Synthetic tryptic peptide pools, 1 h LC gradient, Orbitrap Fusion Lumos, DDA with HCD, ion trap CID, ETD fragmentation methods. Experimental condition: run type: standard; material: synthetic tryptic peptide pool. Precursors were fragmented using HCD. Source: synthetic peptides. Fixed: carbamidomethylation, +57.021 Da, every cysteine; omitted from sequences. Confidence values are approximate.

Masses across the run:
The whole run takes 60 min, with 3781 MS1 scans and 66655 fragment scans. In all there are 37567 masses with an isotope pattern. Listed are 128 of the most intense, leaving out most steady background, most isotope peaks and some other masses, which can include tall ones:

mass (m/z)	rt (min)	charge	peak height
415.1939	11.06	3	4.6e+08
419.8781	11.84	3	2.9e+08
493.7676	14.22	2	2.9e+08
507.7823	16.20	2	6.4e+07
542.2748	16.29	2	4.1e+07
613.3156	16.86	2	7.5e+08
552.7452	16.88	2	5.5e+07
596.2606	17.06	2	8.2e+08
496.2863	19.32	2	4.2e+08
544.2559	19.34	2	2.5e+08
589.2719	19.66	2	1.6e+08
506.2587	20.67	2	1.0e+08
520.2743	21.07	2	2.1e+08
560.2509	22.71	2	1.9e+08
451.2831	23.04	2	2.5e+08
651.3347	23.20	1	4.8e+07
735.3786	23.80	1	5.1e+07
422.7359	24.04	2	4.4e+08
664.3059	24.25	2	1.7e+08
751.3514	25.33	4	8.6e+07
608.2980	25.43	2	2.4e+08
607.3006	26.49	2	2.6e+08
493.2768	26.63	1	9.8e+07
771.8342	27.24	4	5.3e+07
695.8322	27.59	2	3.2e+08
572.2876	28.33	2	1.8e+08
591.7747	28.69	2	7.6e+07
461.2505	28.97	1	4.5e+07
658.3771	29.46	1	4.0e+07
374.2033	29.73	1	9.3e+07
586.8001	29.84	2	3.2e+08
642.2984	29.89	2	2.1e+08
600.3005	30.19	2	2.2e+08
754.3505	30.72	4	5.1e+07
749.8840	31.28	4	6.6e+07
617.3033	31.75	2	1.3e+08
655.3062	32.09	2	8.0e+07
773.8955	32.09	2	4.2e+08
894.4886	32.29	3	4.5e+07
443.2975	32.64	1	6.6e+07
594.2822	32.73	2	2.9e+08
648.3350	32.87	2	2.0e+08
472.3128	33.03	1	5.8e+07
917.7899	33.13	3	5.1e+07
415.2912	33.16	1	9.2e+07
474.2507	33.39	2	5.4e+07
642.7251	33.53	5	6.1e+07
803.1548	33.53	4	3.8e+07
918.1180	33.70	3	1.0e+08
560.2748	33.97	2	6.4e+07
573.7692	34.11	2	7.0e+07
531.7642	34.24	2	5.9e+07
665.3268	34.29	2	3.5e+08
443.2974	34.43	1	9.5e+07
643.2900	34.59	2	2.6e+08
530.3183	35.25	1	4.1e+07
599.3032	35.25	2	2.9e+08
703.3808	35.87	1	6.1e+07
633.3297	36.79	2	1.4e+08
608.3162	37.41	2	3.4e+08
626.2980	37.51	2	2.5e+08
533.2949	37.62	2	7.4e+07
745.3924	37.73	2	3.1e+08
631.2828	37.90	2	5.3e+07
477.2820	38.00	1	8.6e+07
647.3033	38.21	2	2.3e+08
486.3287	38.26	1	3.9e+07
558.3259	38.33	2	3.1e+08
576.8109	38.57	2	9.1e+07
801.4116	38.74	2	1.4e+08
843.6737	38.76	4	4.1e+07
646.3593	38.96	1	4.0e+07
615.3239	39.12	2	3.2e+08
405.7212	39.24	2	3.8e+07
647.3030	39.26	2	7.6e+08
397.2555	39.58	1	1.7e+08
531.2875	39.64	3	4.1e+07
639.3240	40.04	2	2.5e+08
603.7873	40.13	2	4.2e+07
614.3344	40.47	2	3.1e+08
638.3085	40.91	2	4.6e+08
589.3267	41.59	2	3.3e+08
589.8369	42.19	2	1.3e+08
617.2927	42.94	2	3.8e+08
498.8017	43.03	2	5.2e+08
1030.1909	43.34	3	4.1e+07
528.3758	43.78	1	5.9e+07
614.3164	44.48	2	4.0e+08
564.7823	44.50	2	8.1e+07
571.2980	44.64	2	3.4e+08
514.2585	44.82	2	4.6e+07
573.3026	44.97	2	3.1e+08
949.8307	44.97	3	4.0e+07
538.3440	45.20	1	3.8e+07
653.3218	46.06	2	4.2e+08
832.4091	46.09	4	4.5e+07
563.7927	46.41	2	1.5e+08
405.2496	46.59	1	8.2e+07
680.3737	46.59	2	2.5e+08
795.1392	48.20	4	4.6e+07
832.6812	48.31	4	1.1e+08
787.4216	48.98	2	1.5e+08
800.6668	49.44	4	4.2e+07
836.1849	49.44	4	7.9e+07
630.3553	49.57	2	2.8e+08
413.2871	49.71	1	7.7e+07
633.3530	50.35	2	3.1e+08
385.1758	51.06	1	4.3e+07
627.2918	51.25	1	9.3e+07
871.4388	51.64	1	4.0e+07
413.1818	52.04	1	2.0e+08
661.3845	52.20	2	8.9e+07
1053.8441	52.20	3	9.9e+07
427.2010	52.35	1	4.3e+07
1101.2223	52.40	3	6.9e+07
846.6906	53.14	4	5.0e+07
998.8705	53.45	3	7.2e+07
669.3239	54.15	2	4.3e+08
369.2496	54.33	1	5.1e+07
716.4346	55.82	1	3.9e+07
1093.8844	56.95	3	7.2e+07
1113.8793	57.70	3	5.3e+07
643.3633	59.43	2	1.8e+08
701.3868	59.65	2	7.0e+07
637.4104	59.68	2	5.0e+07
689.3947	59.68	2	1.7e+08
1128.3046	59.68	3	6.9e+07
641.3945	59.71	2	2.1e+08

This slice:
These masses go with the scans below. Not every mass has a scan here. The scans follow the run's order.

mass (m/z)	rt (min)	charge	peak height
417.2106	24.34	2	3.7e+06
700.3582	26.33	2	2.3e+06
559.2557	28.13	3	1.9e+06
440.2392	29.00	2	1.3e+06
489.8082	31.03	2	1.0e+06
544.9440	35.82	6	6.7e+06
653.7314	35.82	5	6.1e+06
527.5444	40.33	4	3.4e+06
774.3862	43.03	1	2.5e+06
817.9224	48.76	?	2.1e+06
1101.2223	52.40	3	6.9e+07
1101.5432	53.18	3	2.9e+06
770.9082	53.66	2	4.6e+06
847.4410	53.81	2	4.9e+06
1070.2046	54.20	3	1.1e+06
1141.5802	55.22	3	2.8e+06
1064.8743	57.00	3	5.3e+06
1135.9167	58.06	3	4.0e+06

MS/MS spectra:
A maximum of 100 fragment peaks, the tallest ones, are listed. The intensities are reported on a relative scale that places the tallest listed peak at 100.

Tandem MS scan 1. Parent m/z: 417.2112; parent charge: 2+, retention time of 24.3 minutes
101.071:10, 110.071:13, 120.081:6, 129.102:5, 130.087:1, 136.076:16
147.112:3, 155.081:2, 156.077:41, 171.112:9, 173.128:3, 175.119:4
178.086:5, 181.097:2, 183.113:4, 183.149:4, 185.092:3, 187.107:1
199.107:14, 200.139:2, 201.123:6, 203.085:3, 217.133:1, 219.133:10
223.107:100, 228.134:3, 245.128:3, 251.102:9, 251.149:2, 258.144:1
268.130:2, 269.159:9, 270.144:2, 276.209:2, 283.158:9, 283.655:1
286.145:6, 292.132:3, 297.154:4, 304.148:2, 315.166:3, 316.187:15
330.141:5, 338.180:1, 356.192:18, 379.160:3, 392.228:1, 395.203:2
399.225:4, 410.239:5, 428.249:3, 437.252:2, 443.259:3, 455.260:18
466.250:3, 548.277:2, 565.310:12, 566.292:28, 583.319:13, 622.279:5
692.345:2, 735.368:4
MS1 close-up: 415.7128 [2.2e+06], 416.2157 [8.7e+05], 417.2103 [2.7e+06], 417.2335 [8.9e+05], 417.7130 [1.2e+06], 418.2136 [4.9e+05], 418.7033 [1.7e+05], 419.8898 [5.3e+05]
Matches: {"SYQVSLH": "99%"}
Fragment annotation: 101.071 -> immonium Q, 110.071 -> immonium H, 136.076 -> immonium Y, 156.077 -> y1, 173.128 -> int. SL-28, 183.113 -> int. SL-18, 187.107 -> int. VS, 201.123 -> int. SL, 223.107 -> a2, 228.134 -> y4^2, 251.102 -> b2, 251.149 -> y2-18, 269.159 -> y2, 283.158 -> y5-18^2, 283.655 -> y5-18^2 iso1, 292.132 -> int. YQ, 297.154 -> int. QVS-18, 315.166 -> int. QVS, 338.180 -> y3-18, 356.192 -> y3, 379.160 -> b3, 428.249 -> int. QVSL, 437.252 -> y4-18, 455.260 -> y4, 565.310 -> y5-18, 566.292 -> y5-17, 583.319 -> y5

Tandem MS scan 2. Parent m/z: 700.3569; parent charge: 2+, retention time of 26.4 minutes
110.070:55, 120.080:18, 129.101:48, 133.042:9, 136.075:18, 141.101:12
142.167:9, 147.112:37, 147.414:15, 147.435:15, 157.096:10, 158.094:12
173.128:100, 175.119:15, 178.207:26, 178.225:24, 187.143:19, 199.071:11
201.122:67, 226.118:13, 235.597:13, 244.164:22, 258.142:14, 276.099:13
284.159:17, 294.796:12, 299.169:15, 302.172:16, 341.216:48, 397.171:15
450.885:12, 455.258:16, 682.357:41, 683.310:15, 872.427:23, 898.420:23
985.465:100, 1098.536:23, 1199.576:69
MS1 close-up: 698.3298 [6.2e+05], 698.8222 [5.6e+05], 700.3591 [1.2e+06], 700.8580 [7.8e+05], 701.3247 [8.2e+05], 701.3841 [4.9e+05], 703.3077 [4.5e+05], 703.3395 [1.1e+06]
Matches: {"TVTLSDVNDNPPK": "99%"}
Fragment annotation: 129.101 -> y1-18, 147.112 -> y1, 173.128 -> a2, 201.122 -> b2, 244.164 -> y2, 284.159 -> b3-18, 302.172 -> b3, 341.216 -> y3, 455.258 -> y4, 898.420 -> y8, 1098.536 -> y10, 1199.576 -> y11

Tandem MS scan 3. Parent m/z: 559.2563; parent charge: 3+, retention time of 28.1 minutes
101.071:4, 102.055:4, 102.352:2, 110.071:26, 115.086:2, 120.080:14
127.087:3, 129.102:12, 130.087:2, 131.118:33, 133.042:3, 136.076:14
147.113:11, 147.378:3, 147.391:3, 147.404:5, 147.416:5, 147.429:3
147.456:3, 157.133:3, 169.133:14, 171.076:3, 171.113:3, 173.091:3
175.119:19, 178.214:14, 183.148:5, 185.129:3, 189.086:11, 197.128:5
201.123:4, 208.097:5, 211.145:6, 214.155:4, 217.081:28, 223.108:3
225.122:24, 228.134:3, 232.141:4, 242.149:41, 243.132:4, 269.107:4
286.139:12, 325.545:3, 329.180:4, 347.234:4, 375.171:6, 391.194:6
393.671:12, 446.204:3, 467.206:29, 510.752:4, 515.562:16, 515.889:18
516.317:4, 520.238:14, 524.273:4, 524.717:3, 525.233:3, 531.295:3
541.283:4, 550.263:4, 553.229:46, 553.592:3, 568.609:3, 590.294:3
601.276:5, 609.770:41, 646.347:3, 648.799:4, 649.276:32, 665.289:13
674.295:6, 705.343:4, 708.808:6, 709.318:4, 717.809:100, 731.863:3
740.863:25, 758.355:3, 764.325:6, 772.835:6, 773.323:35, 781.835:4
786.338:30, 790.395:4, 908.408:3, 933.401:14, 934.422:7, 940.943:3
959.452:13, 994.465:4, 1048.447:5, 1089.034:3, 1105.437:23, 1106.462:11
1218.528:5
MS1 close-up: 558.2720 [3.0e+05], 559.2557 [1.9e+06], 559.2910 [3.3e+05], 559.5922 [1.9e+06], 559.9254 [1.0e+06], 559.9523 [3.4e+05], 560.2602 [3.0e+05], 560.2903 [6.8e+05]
Matches: {"LQSELGDFHEETDR": "99%"}
Fragment annotation: 101.071 -> immonium Q, 102.055 -> immonium E, 110.071 -> immonium H, 120.080 -> immonium F, 171.113 -> int. LG, 175.119 -> y1, 189.086 -> int. SE-28, 214.155 -> a2, 217.081 -> int. SE, 225.122 -> b2-17, 242.149 -> b2, 243.132 -> int. EL, 286.139 -> int. LGD, 329.180 -> b3, 391.194 -> y3, 393.671 -> y6^2, 467.206 -> y7^2, 520.238 -> y4, 524.717 -> y8^2, 553.229 -> y9^2, 609.770 -> y10^2, 649.276 -> y5, 665.289 -> y11-18^2, 674.295 -> y11^2, 708.808 -> y12-18^2, 709.318 -> y12-18^2 iso1, 717.809 -> y12^2, 772.835 -> y13-18^2, 773.323 -> y13-17^2, 781.835 -> y13^2, 786.338 -> y6, 933.401 -> y7, 1048.447 -> y8, 1105.437 -> y9, 1218.528 -> y10

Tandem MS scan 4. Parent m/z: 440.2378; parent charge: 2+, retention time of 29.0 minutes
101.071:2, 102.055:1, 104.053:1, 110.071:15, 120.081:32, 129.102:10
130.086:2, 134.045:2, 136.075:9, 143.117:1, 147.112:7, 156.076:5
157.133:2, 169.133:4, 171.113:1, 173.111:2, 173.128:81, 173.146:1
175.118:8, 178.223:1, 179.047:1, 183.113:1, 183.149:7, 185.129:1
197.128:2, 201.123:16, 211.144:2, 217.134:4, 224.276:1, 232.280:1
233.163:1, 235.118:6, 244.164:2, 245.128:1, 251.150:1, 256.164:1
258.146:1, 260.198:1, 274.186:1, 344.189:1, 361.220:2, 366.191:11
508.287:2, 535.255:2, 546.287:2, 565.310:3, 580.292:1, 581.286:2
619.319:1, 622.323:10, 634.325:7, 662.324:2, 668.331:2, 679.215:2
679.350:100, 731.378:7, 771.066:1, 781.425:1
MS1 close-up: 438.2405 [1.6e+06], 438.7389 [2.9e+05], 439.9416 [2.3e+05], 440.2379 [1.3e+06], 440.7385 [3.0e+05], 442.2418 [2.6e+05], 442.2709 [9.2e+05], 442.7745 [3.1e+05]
Matches: {"SLGGGFSVR": "99%"}
Fragment annotation: 120.081 -> immonium F, 143.117 -> int. LG-28, 171.113 -> int. LG, 173.128 -> a2, 175.118 -> y1, 183.113 -> b2-18, 201.123 -> b2, 258.146 -> b3, 274.186 -> y2, 344.189 -> y3-17, 361.220 -> y3, 508.287 -> y4, 565.310 -> y5, 622.323 -> y6, 662.324 -> y7-17, 679.350 -> y7

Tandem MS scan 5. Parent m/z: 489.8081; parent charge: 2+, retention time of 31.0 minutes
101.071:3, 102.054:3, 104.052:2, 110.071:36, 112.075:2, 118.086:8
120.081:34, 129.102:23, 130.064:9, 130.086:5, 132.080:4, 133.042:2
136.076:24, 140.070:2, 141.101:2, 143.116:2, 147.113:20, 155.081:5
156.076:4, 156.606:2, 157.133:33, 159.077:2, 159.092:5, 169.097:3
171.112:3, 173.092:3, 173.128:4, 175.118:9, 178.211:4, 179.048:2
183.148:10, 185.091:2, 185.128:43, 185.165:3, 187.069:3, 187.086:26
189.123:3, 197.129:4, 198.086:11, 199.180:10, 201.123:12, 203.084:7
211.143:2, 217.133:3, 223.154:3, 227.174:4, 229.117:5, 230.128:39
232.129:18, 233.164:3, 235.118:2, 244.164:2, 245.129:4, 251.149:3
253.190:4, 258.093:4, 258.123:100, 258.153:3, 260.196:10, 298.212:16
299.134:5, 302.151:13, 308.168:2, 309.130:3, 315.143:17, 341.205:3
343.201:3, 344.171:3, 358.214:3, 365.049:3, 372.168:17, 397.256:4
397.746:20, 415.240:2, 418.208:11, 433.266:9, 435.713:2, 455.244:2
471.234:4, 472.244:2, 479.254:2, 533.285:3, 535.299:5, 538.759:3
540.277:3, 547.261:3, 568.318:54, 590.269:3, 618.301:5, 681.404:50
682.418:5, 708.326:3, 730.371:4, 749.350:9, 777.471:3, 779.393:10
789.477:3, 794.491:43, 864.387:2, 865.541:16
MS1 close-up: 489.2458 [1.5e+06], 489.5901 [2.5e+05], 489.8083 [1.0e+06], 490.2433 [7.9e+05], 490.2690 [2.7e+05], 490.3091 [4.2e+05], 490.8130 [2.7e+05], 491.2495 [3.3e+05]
Matches: {"LALLGNHLK": "99%"}
Fragment annotation: 110.071 -> immonium H, 129.102 -> y1-18, 130.086 -> y1-17, 147.113 -> y1, 157.133 -> a2, 185.128 -> b2, 260.196 -> y2, 298.212 -> b3, 309.130 -> int. GNH, 341.205 -> y6^2, 397.256 -> y3, 397.746 -> y7^2, 433.266 -> y8^2, 568.318 -> y5, 681.404 -> y6, 682.418 -> y6 iso1, 794.491 -> y7

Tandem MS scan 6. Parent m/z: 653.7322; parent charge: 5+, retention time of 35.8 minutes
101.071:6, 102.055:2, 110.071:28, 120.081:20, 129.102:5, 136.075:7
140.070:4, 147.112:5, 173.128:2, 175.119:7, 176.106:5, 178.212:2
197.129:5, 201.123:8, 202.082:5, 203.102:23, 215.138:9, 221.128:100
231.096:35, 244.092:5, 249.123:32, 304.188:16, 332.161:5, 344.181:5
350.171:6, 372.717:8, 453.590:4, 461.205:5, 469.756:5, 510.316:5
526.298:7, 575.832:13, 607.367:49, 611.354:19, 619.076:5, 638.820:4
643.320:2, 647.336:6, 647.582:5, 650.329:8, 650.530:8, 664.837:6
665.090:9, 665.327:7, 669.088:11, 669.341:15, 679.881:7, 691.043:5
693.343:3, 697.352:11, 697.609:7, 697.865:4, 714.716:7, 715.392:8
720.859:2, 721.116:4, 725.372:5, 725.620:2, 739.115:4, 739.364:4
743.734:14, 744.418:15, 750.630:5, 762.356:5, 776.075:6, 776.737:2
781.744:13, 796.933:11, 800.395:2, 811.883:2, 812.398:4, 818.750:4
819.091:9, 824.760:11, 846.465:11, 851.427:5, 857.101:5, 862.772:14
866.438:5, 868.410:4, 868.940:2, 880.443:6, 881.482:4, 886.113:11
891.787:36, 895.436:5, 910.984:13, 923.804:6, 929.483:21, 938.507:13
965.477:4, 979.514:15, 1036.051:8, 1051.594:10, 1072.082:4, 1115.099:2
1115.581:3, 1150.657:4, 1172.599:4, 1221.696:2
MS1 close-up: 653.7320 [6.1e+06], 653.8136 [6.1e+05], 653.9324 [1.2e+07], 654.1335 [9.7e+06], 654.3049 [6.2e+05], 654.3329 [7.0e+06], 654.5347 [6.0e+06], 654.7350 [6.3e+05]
Matches: {"TFTELSNENSALHEVYAHAVLGHHPHVVR": "99%"}
Fragment annotation: 102.055 -> immonium E, 110.071 -> immonium H, 120.081 -> immonium F, 136.075 -> immonium Y, 173.128 -> int. LS-28, 175.119 -> y1, 201.123 -> int. LS, 202.082 -> int. SN, 203.102 -> int. TE-28, 221.128 -> a2, 231.096 -> int. TE, 244.092 -> int. NE, 249.123 -> b2, 304.188 -> y5^2, 332.161 -> b3-18, 344.181 -> int. TEL, 350.171 -> b3, 372.717 -> y6^2, 453.590 -> y12^3, 461.205 -> b4-18, 469.756 -> y8^2, 510.316 -> y4, 526.298 -> y9^2, 575.832 -> y10^2, 607.367 -> y5, 611.354 -> y11^2, 650.329 -> parent-17^5, 650.530 -> parent-17^5 iso1, 679.881 -> y12^2, 691.043 -> y18^3, 714.716 -> y19^3, 715.392 -> y13^2, 743.734 -> y20^3, 744.418 -> y6, 781.744 -> y21^3, 796.933 -> y14^2, 824.760 -> y22^3, 846.465 -> y15^2, 862.772 -> y23^3, 881.482 -> y7, 891.787 -> y24^3, 910.984 -> y16^2, 929.483 -> y25^3, 938.507 -> y8, 979.514 -> y17^2, 1036.051 -> y18^2, 1051.594 -> y9, 1115.099 -> y20^2, 1150.657 -> y10, 1221.696 -> y11

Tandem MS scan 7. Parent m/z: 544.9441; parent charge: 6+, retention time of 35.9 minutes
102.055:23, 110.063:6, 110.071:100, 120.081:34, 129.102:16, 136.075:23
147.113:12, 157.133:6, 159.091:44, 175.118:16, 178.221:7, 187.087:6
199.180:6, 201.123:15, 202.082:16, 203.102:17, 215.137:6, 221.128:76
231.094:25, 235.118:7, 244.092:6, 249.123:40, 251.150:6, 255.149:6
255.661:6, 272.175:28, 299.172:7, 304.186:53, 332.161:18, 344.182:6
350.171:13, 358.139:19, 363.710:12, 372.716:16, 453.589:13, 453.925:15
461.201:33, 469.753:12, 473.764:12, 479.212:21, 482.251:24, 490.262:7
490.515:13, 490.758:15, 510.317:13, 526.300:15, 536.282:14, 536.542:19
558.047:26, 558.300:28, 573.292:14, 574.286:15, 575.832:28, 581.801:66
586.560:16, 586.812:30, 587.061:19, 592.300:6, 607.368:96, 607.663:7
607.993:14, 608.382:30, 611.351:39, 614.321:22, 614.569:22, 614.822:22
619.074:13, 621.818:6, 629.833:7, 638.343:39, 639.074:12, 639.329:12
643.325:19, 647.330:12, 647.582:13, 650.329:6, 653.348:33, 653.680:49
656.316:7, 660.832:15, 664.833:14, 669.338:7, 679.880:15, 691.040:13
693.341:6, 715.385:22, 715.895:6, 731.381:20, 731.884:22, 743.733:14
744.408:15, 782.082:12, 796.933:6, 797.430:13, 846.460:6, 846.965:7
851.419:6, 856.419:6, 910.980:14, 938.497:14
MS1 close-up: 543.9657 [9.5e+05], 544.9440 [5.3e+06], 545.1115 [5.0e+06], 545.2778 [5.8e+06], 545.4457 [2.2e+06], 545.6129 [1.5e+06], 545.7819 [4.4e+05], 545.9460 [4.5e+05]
The same neutral mass as scan 6, at another charge and at about the same time. The peaks in common include that scan's y11^2, y12^2, y12^3, y14^2, y15^2, y16^2, y18^3 and y20^3.
Matches: {"TFTELSNENSALHEVYAHAVLGHHPHVVR": "99%"}
Fragment annotation: 102.055 -> immonium E, 110.071 -> immonium H, 120.081 -> immonium F, 136.075 -> immonium Y, 175.118 -> y1, 201.123 -> int. LS, 202.082 -> int. SN, 203.102 -> int. TE-28, 221.128 -> a2, 231.094 -> int. TE, 235.118 -> int. HP, 244.092 -> int. NE, 249.123 -> b2, 251.150 -> int. LH, 255.661 -> y4^2, 304.186 -> y5^2, 332.161 -> b3-18, 344.182 -> int. TEL, 350.171 -> b3, 358.139 -> int. NEN, 372.716 -> y6^2, 453.589 -> y12^3, 453.925 -> y12^3 iso1, 461.201 -> b4-18, 469.753 -> y8^2, 479.212 -> b4, 510.317 -> y4, 526.300 -> y9^2, 574.286 -> b5-18, 575.832 -> y10^2, 592.300 -> b5, 607.368 -> y5, 607.663 -> y16^3, 607.993 -> y16^3 iso1, 611.351 -> y11^2, 653.348 -> y17^3, 653.680 -> y17^3 iso1, 679.880 -> y12^2, 691.040 -> y18^3, 743.733 -> y20^3, 796.933 -> y14^2, 846.460 -> y15^2, 846.965 -> y15^2 iso1, 910.980 -> y16^2, 938.497 -> y8

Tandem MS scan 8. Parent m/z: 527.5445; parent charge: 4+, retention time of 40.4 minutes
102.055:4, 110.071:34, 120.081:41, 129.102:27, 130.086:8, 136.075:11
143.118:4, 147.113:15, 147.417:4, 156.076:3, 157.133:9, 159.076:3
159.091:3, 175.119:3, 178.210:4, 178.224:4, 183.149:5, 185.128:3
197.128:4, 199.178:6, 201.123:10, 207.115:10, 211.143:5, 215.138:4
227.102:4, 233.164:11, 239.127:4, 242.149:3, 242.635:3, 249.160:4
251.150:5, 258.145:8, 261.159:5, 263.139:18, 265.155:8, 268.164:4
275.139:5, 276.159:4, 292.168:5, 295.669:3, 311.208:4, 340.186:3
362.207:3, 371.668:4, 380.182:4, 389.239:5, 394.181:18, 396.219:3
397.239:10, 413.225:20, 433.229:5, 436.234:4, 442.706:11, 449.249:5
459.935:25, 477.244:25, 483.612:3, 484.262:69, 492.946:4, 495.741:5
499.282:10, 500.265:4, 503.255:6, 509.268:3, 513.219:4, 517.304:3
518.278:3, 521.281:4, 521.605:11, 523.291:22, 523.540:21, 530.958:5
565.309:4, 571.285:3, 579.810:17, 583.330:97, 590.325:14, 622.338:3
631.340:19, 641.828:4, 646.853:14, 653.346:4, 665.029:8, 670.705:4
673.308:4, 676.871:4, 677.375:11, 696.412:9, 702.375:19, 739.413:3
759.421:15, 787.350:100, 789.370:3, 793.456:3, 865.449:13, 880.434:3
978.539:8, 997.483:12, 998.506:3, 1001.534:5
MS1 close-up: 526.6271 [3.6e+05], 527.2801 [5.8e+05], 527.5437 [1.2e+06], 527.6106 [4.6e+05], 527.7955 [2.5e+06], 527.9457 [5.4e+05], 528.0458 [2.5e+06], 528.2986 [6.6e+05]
Matches: {"PELHIFQIKGEIANQLEK": "99%"}
Fragment annotation: 102.055 -> immonium E, 110.071 -> immonium H, 120.081 -> immonium F, 129.102 -> y1-18, 130.086 -> y1-17, 147.113 -> y1, 227.102 -> b2, 239.127 -> b4^2, 258.145 -> y2-18, 276.159 -> y2, 295.669 -> b5^2, 340.186 -> b3, 389.239 -> y3, 433.229 -> b7^2, 449.249 -> a4, 477.244 -> b4, 492.946 -> b13^3, 499.282 -> y4-18, 500.265 -> y4-17, 517.304 -> y4, 523.291 -> parent-17^4, 523.540 -> parent-17^4 iso1, 530.958 -> b14^3, 565.309 -> y10^2, 590.325 -> b5, 631.340 -> y5, 646.853 -> b11^2, 670.705 -> y17^3, 676.871 -> y12-18^2, 677.375 -> y12-17^2, 702.375 -> y6, 759.421 -> y13^2, 865.449 -> b7, 978.539 -> b8, 1001.534 -> y9

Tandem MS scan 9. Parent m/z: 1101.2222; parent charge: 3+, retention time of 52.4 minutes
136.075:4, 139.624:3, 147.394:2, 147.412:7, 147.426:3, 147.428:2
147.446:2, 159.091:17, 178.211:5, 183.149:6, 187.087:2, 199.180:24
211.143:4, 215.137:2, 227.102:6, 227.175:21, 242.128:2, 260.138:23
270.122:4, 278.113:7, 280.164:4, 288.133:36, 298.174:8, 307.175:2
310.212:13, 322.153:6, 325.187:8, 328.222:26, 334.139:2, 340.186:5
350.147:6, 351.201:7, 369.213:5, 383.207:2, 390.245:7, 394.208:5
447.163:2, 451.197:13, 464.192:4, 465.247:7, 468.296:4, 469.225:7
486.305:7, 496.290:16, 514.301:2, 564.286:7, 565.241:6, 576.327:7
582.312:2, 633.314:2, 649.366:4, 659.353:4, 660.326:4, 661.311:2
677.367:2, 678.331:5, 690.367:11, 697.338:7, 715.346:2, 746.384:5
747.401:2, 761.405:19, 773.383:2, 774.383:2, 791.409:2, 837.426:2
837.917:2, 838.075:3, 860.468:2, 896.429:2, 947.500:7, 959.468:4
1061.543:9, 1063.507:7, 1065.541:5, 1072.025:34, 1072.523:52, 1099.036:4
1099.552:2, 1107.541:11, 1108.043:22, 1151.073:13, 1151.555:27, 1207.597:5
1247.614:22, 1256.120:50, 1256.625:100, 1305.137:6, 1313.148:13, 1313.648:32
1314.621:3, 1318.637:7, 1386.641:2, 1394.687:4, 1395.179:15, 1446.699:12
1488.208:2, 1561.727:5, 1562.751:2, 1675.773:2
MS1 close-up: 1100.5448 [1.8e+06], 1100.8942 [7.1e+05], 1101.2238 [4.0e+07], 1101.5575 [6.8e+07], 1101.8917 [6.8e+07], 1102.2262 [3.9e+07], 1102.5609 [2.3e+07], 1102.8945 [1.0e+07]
Matches: {"LITWYNPLSAPELELDQAGENSVANWRSK": "99%"}
Fragment annotation: 136.075 -> immonium Y, 159.091 -> immonium W, 183.149 -> int. PL-28, 199.180 -> a2, 211.143 -> int. PL, 215.137 -> int. IT, 227.102 -> int. PE, 227.175 -> b2, 260.138 -> int. TW-28, 270.122 -> int. TW-18, 278.113 -> int. YN, 280.164 -> int. PLS-18, 288.133 -> int. TW, 298.174 -> int. PLS, 310.212 -> b3-18, 322.153 -> int. WY-28, 325.187 -> int. NPL, 328.222 -> b3, 340.186 -> int. PEL, 350.147 -> int. WY, 369.213 -> int. PLSA, 390.245 -> y3, 451.197 -> int. TWY, 464.192 -> int. WYN, 465.247 -> y8-18^2, 469.225 -> int. PELE, 486.305 -> a4, 496.290 -> b4-18, 514.301 -> b4, 564.286 -> int. ITWY, 565.241 -> int. TWYN, 576.327 -> y4, 582.312 -> int. PELEL, 649.366 -> a5, 659.353 -> b5-18, 677.367 -> b5, 690.367 -> y5, 697.338 -> int. PELELD, 715.346 -> y13-17^2, 761.405 -> y6, 773.383 -> b6-18, 774.383 -> b6-17, 791.409 -> b6, 837.917 -> y15^2, 860.468 -> y7, 947.500 -> y8, 1061.543 -> y9, 1063.507 -> y19-17^2, 1072.025 -> y19^2, 1072.523 -> y19^2 iso1, 1099.036 -> y20-17^2, 1099.552 -> y20-17^2 iso1, 1107.541 -> y20^2, 1108.043 -> y20^2 iso1, 1151.073 -> y21^2, 1207.597 -> y22^2, 1247.614 -> y11, 1256.120 -> y23^2, 1256.625 -> y23^2 iso1, 1313.148 -> y24^2, 1313.648 -> y24^2 iso1, 1318.637 -> y12, 1394.687 -> y25^2, 1446.699 -> y13, 1561.727 -> y14, 1562.751 -> y14 iso1

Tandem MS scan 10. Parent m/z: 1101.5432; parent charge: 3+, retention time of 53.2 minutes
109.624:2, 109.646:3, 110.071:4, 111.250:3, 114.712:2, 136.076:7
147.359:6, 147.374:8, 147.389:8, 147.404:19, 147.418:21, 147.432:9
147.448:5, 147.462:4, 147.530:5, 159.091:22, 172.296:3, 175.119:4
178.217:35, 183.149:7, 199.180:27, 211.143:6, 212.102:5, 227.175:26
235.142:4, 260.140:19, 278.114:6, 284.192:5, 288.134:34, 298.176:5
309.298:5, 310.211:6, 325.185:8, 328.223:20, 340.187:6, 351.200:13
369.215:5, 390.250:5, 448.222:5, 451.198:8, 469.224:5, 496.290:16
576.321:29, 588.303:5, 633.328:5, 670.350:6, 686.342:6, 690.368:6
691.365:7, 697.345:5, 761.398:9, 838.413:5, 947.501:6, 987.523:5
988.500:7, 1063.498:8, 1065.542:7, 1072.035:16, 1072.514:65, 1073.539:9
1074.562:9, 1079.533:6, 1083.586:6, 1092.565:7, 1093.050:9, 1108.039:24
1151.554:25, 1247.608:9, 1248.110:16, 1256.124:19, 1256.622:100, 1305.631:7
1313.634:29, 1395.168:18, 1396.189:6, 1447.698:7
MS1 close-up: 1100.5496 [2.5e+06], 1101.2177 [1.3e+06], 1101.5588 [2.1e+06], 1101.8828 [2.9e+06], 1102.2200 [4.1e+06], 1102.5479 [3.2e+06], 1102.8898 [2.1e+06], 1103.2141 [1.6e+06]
Compared with scan 9, the neutral mass is about 0.96 Da heavier. The peaks in common include scan 9's b2, b3, y3, y4, y5, y6, y8 and y11. Shifted by that mass, divided by the ion's charge: that scan's y15^2 to 838.413, y19^2 to 1072.514, y20^2 to 1108.039, y21^2 to 1151.554, y24^2 to 1313.634.
Matches: {"LITWYNPLSAPELELDQ(deam)AGENSVANWRSK": "80%", "LITWYNPLSAPELELDQAGEN(deam)SVANWRSK": "5%"}
Fragment annotation (first sequence): 136.076 -> immonium Y, 159.091 -> immonium W, 183.149 -> int. PL-28, 199.180 -> a2, 211.143 -> int. PL, 212.102 -> int. NP, 227.175 -> b2, 260.140 -> int. TW-28, 278.114 -> int. YN, 288.134 -> int. TW, 298.176 -> int. PLS, 310.211 -> b3-18, 325.185 -> int. NPL, 328.223 -> b3, 340.187 -> int. PEL, 369.215 -> int. PLSA, 390.250 -> y3, 451.198 -> int. TWY, 469.224 -> int. PELE, 496.290 -> b4-18, 576.321 -> y4, 690.368 -> y5, 697.345 -> int. PELELD, 761.398 -> y6, 838.413 -> y15^2, 947.501 -> y8, 1063.498 -> y19-18^2, 1072.514 -> y19^2, 1108.039 -> y20^2, 1151.554 -> y21^2, 1247.608 -> y11, 1248.110 -> y23-17^2, 1313.634 -> y24^2, 1395.168 -> y25^2, 1447.698 -> y13

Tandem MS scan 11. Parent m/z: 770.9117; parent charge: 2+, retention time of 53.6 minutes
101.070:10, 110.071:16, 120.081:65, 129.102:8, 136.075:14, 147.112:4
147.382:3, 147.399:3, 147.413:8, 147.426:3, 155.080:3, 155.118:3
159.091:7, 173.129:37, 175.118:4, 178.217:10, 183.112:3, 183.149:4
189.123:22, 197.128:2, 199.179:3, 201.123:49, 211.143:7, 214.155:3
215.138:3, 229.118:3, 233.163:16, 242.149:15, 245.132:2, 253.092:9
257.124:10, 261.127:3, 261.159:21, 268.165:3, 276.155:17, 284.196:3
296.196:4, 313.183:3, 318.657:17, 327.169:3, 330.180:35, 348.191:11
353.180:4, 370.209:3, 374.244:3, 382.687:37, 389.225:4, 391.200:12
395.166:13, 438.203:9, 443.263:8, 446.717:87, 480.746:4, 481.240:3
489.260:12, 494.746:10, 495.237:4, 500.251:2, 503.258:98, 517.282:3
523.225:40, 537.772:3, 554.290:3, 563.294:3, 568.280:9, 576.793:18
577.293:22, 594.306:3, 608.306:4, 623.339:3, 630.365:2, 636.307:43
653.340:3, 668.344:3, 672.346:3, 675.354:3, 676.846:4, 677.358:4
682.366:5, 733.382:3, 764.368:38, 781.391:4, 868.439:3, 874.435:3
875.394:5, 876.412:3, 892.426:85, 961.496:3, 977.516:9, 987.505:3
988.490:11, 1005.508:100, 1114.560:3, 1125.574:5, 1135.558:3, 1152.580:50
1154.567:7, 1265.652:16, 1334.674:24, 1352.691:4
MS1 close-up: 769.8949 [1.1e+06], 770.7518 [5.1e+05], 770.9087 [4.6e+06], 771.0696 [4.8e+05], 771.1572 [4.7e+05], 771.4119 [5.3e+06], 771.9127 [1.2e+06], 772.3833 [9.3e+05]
Matches: {"HDAAQLQQLFLSLG": "99%"}
Fragment annotation: 101.070 -> immonium Q, 110.071 -> immonium H, 120.081 -> immonium F, 173.129 -> int. LS-28, 183.112 -> int. LS-18, 189.123 -> y2, 201.123 -> int. LS, 214.155 -> int. QL-28, 233.163 -> int. LF-28, 242.149 -> int. QL, 253.092 -> b2, 257.124 -> int. QQ, 261.159 -> int. LF, 276.155 -> y3, 313.183 -> int. AQL, 330.180 -> int. FLS-18, 348.191 -> int. FLS, 370.209 -> int. QLQ, 374.244 -> int. LFL, 382.687 -> b7^2, 395.166 -> b4, 438.203 -> b8-17^2, 446.717 -> b8^2, 494.746 -> b9-17^2, 495.237 -> a5, 503.258 -> b9^2, 517.282 -> int. QQLF, 523.225 -> b5, 568.280 -> b10-17^2, 576.793 -> b10^2, 577.293 -> b10^2 iso1, 608.306 -> a6, 636.307 -> b6, 676.846 -> b12^2, 677.358 -> b12^2 iso1, 764.368 -> b7, 875.394 -> b8-17, 876.412 -> b8-17 iso1, 892.426 -> b8, 977.516 -> a9, 987.505 -> b9-18, 988.490 -> b9-17, 1005.508 -> b9, 1135.558 -> b10-17, 1152.580 -> b10, 1265.652 -> b11, 1334.674 -> b12-18, 1352.691 -> b12

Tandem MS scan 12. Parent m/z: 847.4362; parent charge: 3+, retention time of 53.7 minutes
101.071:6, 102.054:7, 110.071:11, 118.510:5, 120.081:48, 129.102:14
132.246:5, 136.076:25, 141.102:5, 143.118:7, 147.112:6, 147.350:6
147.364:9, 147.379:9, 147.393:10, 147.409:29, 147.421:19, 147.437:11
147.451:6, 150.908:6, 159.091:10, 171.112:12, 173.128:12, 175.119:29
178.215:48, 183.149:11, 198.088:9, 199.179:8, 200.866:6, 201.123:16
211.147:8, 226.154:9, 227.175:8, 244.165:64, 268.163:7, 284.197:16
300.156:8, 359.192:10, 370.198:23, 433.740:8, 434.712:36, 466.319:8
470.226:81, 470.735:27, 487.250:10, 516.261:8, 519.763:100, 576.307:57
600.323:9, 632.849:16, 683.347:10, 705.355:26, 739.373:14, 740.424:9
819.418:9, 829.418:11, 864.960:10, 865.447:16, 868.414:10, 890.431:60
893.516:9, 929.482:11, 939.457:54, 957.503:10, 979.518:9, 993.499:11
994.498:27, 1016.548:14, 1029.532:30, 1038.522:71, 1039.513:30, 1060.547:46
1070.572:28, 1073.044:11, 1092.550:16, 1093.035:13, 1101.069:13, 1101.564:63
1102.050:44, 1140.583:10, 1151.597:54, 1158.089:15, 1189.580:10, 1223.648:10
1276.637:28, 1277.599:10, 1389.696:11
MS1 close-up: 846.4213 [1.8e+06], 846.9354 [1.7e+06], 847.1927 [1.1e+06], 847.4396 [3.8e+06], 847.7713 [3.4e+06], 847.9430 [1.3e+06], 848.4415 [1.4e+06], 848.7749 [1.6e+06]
Matches: {"HGSASSLVEAVLISEGLGQFAQDPK": "99%"}
Fragment annotation: 101.071 -> immonium Q, 102.054 -> immonium E, 110.071 -> immonium H, 120.081 -> immonium F, 129.102 -> y1-18, 143.118 -> int. AV-28, 147.112 -> y1, 171.112 -> int. AV, 173.128 -> int. SL-28, 199.179 -> int. LI-28, 201.123 -> int. SL, 226.154 -> y2-18, 227.175 -> int. LI, 244.165 -> y2, 284.197 -> int. AVL, 300.156 -> int. VEA, 359.192 -> y3, 434.712 -> b9^2, 470.226 -> b10^2, 470.735 -> b10^2 iso1, 487.250 -> y4, 519.763 -> b11^2, 576.307 -> b12^2, 632.849 -> b13^2, 705.355 -> y6, 739.373 -> b8, 868.414 -> b9, 890.431 -> y8, 939.457 -> b10, 1038.522 -> b11, 1039.513 -> b11 iso1, 1060.547 -> y10, 1151.597 -> b12, 1189.580 -> y11, 1389.696 -> y13

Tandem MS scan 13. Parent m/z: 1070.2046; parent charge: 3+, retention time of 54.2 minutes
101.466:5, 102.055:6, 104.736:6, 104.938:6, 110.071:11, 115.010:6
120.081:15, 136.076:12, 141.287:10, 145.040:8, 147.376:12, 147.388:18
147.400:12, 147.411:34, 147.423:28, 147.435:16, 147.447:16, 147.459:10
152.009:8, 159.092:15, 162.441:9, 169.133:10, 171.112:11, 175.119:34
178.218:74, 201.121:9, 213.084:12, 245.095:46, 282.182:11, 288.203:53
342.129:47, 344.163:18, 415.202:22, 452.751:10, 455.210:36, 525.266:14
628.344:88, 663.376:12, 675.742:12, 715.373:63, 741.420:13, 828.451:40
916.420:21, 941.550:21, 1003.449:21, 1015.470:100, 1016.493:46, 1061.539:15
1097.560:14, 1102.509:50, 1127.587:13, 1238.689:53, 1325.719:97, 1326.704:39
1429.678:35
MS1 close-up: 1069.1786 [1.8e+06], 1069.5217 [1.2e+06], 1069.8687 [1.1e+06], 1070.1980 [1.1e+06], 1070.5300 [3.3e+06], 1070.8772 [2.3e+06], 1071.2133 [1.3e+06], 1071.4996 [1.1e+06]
Matches: {"SYDAQTHLVPM(ox)VAPDELPTWILSPQDLR": "90%"}
Fragment annotation: 102.055 -> immonium E, 110.071 -> immonium H, 136.076 -> immonium Y, 159.092 -> immonium W, 171.112 -> int. VA, 175.119 -> y1, 201.121 -> int. LS, 213.084 -> int. PD, 245.095 -> int. PM(ox), 288.203 -> y2, 342.129 -> int. PDE, 344.163 -> int. VPM(ox), 415.202 -> int. PM(ox)VA, 455.210 -> int. PDEL, 628.344 -> y5, 663.376 -> y11^2, 715.373 -> y6, 828.451 -> y7, 916.420 -> b8, 941.550 -> y8, 1015.470 -> b9, 1097.560 -> y19^2, 1325.719 -> y11, 1326.704 -> y11 iso1, 1429.678 -> b13

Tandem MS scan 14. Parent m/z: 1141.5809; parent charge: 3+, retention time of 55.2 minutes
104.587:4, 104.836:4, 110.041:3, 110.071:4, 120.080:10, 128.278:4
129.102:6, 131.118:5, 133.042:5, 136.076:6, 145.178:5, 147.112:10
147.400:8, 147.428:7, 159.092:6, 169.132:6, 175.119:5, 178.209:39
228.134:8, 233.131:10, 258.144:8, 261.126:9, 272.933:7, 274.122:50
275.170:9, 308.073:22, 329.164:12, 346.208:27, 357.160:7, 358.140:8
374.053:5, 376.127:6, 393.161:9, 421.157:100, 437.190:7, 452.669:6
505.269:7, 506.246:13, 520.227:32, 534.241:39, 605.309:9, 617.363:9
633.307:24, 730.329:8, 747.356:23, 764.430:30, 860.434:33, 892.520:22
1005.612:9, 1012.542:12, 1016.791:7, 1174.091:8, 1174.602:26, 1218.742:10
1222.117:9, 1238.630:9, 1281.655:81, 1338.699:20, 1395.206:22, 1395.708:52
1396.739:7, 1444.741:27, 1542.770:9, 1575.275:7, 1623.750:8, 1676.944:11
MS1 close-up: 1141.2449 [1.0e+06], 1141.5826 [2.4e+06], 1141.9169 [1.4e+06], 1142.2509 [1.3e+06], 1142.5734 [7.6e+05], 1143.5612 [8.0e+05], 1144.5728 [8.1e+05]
Matches: {"ICM(ox)IVNISQCYLAYDETLNVLKFSAIAQK picked at isotope +1": "99%"}
Fragment annotation: 120.080 -> immonium F, 129.102 -> y1-18, 133.042 -> immonium C(cam), 136.076 -> immonium Y, 147.112 -> y1, 228.134 -> int. NI, 233.131 -> int. M(ox)I-28, 258.144 -> y2-17, 261.126 -> int. M(ox)I, 274.122 -> b2, 275.170 -> y2, 308.073 -> int. CM(ox), 346.208 -> y3, 357.160 -> b3-64, 376.127 -> int. SQC, 393.161 -> a3, 421.157 -> b3, 437.190 -> int. CYL, 506.246 -> a4, 520.227 -> int. CM(ox)IV, 534.241 -> b4, 605.309 -> a5, 617.363 -> y6, 633.307 -> b5, 730.329 -> b6-17, 747.356 -> b6, 764.430 -> y7, 860.434 -> b7, 892.520 -> y8, 1005.612 -> y9, 1012.542 -> y18^2, 1174.091 -> y20^2, 1174.602 -> y20^2 iso1, 1281.655 -> y22^2, 1395.206 -> y24^2, 1395.708 -> y24^2 iso1, 1444.741 -> y25^2, 1676.944 -> y15

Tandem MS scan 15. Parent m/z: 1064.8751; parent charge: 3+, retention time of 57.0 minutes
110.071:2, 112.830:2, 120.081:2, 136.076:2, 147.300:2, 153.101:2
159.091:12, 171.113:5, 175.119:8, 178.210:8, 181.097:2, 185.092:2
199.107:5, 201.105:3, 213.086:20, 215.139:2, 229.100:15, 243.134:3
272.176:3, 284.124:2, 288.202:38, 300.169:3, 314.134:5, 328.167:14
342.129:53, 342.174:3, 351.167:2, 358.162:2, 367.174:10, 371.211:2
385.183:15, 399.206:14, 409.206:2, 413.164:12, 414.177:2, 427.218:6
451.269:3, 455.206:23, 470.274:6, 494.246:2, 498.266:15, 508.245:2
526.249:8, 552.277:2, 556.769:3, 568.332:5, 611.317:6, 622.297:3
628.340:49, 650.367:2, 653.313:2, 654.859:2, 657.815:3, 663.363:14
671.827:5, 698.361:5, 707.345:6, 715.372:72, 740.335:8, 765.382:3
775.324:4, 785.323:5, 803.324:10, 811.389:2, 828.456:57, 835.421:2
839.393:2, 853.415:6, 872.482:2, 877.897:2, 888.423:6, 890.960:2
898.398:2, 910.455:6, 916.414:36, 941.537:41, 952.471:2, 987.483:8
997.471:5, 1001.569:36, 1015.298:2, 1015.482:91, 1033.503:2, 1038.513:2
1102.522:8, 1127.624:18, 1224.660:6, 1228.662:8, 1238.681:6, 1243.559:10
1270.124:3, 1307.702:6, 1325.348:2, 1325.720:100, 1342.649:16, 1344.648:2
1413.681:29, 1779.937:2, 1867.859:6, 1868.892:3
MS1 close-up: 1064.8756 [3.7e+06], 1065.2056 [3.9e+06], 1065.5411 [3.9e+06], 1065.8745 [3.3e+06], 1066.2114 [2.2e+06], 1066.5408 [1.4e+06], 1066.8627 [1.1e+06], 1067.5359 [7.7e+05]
Against scan 13, this peptide measures about 15.99 Da lighter. Shared peaks include that scan's y1, y2, y5, y6, y7, y8, y11 and y11^2. Moved by the same mass: that scan's b13 to 1413.681.
Matches: {"SYDAQTHLVPMVAPDELPTWILSPQDLR": "99%"}
Fragment annotation: 110.071 -> immonium H, 136.076 -> immonium Y, 159.091 -> immonium W, 171.113 -> int. VA, 175.119 -> y1, 181.097 -> int. PT-18, 185.092 -> int. SP, 199.107 -> int. PT, 201.105 -> int. PM-28, 213.086 -> int. PD, 215.139 -> int. EL-28, 229.100 -> int. PM, 243.134 -> int. EL, 272.176 -> int. WI-28, 284.124 -> int. APD, 288.202 -> y2, 300.169 -> int. WI, 328.167 -> int. VPM, 342.129 -> int. PDE, 358.162 -> int. DEL, 367.174 -> int. QTH, 385.183 -> int. PTW, 399.206 -> int. PMVA, 413.164 -> int. APDE, 451.269 -> int. THLV, 455.206 -> int. PDEL, 498.266 -> int. LPTW, 508.245 -> b9^2, 556.769 -> b10^2, 611.317 -> y5-17, 622.297 -> b11^2, 628.340 -> y5, 653.313 -> int. PDELPT, 654.859 -> y11-17^2, 663.363 -> y11^2, 671.827 -> b12^2, 707.345 -> b13^2, 715.372 -> y6, 785.323 -> b7-18, 803.324 -> b7, 828.456 -> y7, 877.897 -> b16^2, 888.423 -> a8, 898.398 -> b8-18, 916.414 -> b8, 941.537 -> y8, 987.483 -> a9, 997.471 -> b9-18, 1015.482 -> b9, 1033.503 -> b19^2, 1127.624 -> y9, 1228.662 -> y10, 1243.559 -> b11, 1307.702 -> y11-18, 1325.720 -> y11, 1342.649 -> b12, 1413.681 -> b13, 1779.937 -> y15, 1867.859 -> b17, 1868.892 -> b17 iso1

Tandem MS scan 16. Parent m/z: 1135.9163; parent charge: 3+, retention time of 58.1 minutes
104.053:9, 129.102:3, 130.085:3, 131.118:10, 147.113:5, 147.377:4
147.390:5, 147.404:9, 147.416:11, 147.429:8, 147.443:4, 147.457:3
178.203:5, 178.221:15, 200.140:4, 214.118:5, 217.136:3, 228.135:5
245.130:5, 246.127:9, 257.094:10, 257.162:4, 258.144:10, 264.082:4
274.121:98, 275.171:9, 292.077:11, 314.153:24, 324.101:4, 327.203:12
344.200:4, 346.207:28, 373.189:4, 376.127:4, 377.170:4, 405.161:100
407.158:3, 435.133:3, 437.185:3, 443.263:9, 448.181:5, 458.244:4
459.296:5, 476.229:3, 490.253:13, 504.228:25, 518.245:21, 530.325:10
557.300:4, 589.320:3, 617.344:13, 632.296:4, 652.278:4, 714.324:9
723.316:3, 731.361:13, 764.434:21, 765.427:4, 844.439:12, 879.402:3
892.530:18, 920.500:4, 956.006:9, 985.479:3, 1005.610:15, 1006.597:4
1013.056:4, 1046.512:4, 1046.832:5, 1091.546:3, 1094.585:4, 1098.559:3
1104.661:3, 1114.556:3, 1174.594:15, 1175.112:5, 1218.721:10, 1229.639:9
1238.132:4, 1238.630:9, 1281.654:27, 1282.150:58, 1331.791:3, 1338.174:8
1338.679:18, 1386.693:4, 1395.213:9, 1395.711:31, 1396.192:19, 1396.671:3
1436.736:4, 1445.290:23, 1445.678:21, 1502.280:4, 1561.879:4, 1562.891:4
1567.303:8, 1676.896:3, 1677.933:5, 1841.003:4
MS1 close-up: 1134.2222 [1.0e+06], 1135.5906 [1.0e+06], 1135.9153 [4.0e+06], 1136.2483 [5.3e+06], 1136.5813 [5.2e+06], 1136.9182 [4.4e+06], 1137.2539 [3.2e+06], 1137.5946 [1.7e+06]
Matches: {"ICMIVNISQCYLAYDETLNVLKFSAIAQK": "99%"}
Fragment annotation: 104.053 -> immonium M, 129.102 -> y1-18, 130.085 -> y1-17, 147.113 -> y1, 200.140 -> int. NI-28, 214.118 -> int. VN, 217.136 -> int. MI-28, 228.135 -> int. NI, 245.130 -> int. MI, 246.127 -> a2, 257.162 -> y5-17^2, 258.144 -> y2-17, 264.082 -> int. CM-28, 274.121 -> b2, 275.171 -> y2, 292.077 -> int. CM, 324.101 -> int. CY, 327.203 -> int. IVN, 344.200 -> int. MIV, 346.207 -> y3, 376.127 -> int. SQC, 377.170 -> a3, 405.161 -> b3, 437.185 -> int. CYL, 458.244 -> int. MIVN, 459.296 -> y4, 490.253 -> a4, 504.228 -> int. CMIV, 518.245 -> b4, 530.325 -> y5, 617.344 -> y6, 714.324 -> b6-17, 731.361 -> b6, 764.434 -> y7, 765.427 -> y7 iso1, 844.439 -> b7, 892.530 -> y8, 920.500 -> y16^2, 956.006 -> y17^2, 1005.610 -> y9, 1006.597 -> y9 iso1, 1104.661 -> y10, 1218.721 -> y11, 1229.639 -> y21-17^2, 1238.132 -> y21^2, 1238.630 -> y21^2 iso1, 1281.654 -> y22^2, 1282.150 -> y22^2 iso1, 1331.791 -> y12, 1338.174 -> y23^2, 1338.679 -> y23^2 iso1, 1386.693 -> b23-17^2, 1395.213 -> b23^2, 1561.879 -> y14, 1562.891 -> y14 iso1, 1676.896 -> y15

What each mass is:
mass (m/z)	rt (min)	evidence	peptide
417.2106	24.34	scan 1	SYQVSLH
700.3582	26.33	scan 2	TVTLSDVNDNPPK
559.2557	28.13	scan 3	LQSELGDFHEETDR
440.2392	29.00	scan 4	SLGGGFSVR
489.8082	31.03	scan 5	LALLGNHLK
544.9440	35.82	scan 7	TFTELSNENSALHEVYAHAVLGHHPHVVR
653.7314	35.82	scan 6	TFTELSNENSALHEVYAHAVLGHHPHVVR
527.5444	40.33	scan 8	PELHIFQIKGEIANQLEK
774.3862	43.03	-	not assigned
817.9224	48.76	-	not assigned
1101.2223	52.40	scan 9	LITWYNPLSAPELELDQAGENSVANWRSK
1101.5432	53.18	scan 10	LITWYNPLSAPELELDQ(deam)AGENSVANWRSK (site uncertain)
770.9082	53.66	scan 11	HDAAQLQQLFLSLG
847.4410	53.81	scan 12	HGSASSLVEAVLISEGLGQFAQDPK
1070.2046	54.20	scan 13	SYDAQTHLVPM(ox)VAPDELPTWILSPQDLR
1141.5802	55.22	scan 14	ICM(ox)IVNISQCYLAYDETLNVLKFSAIAQK picked at isotope +1
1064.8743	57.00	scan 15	SYDAQTHLVPMVAPDELPTWILSPQDLR
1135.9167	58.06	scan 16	ICMIVNISQCYLAYDETLNVLKFSAIAQK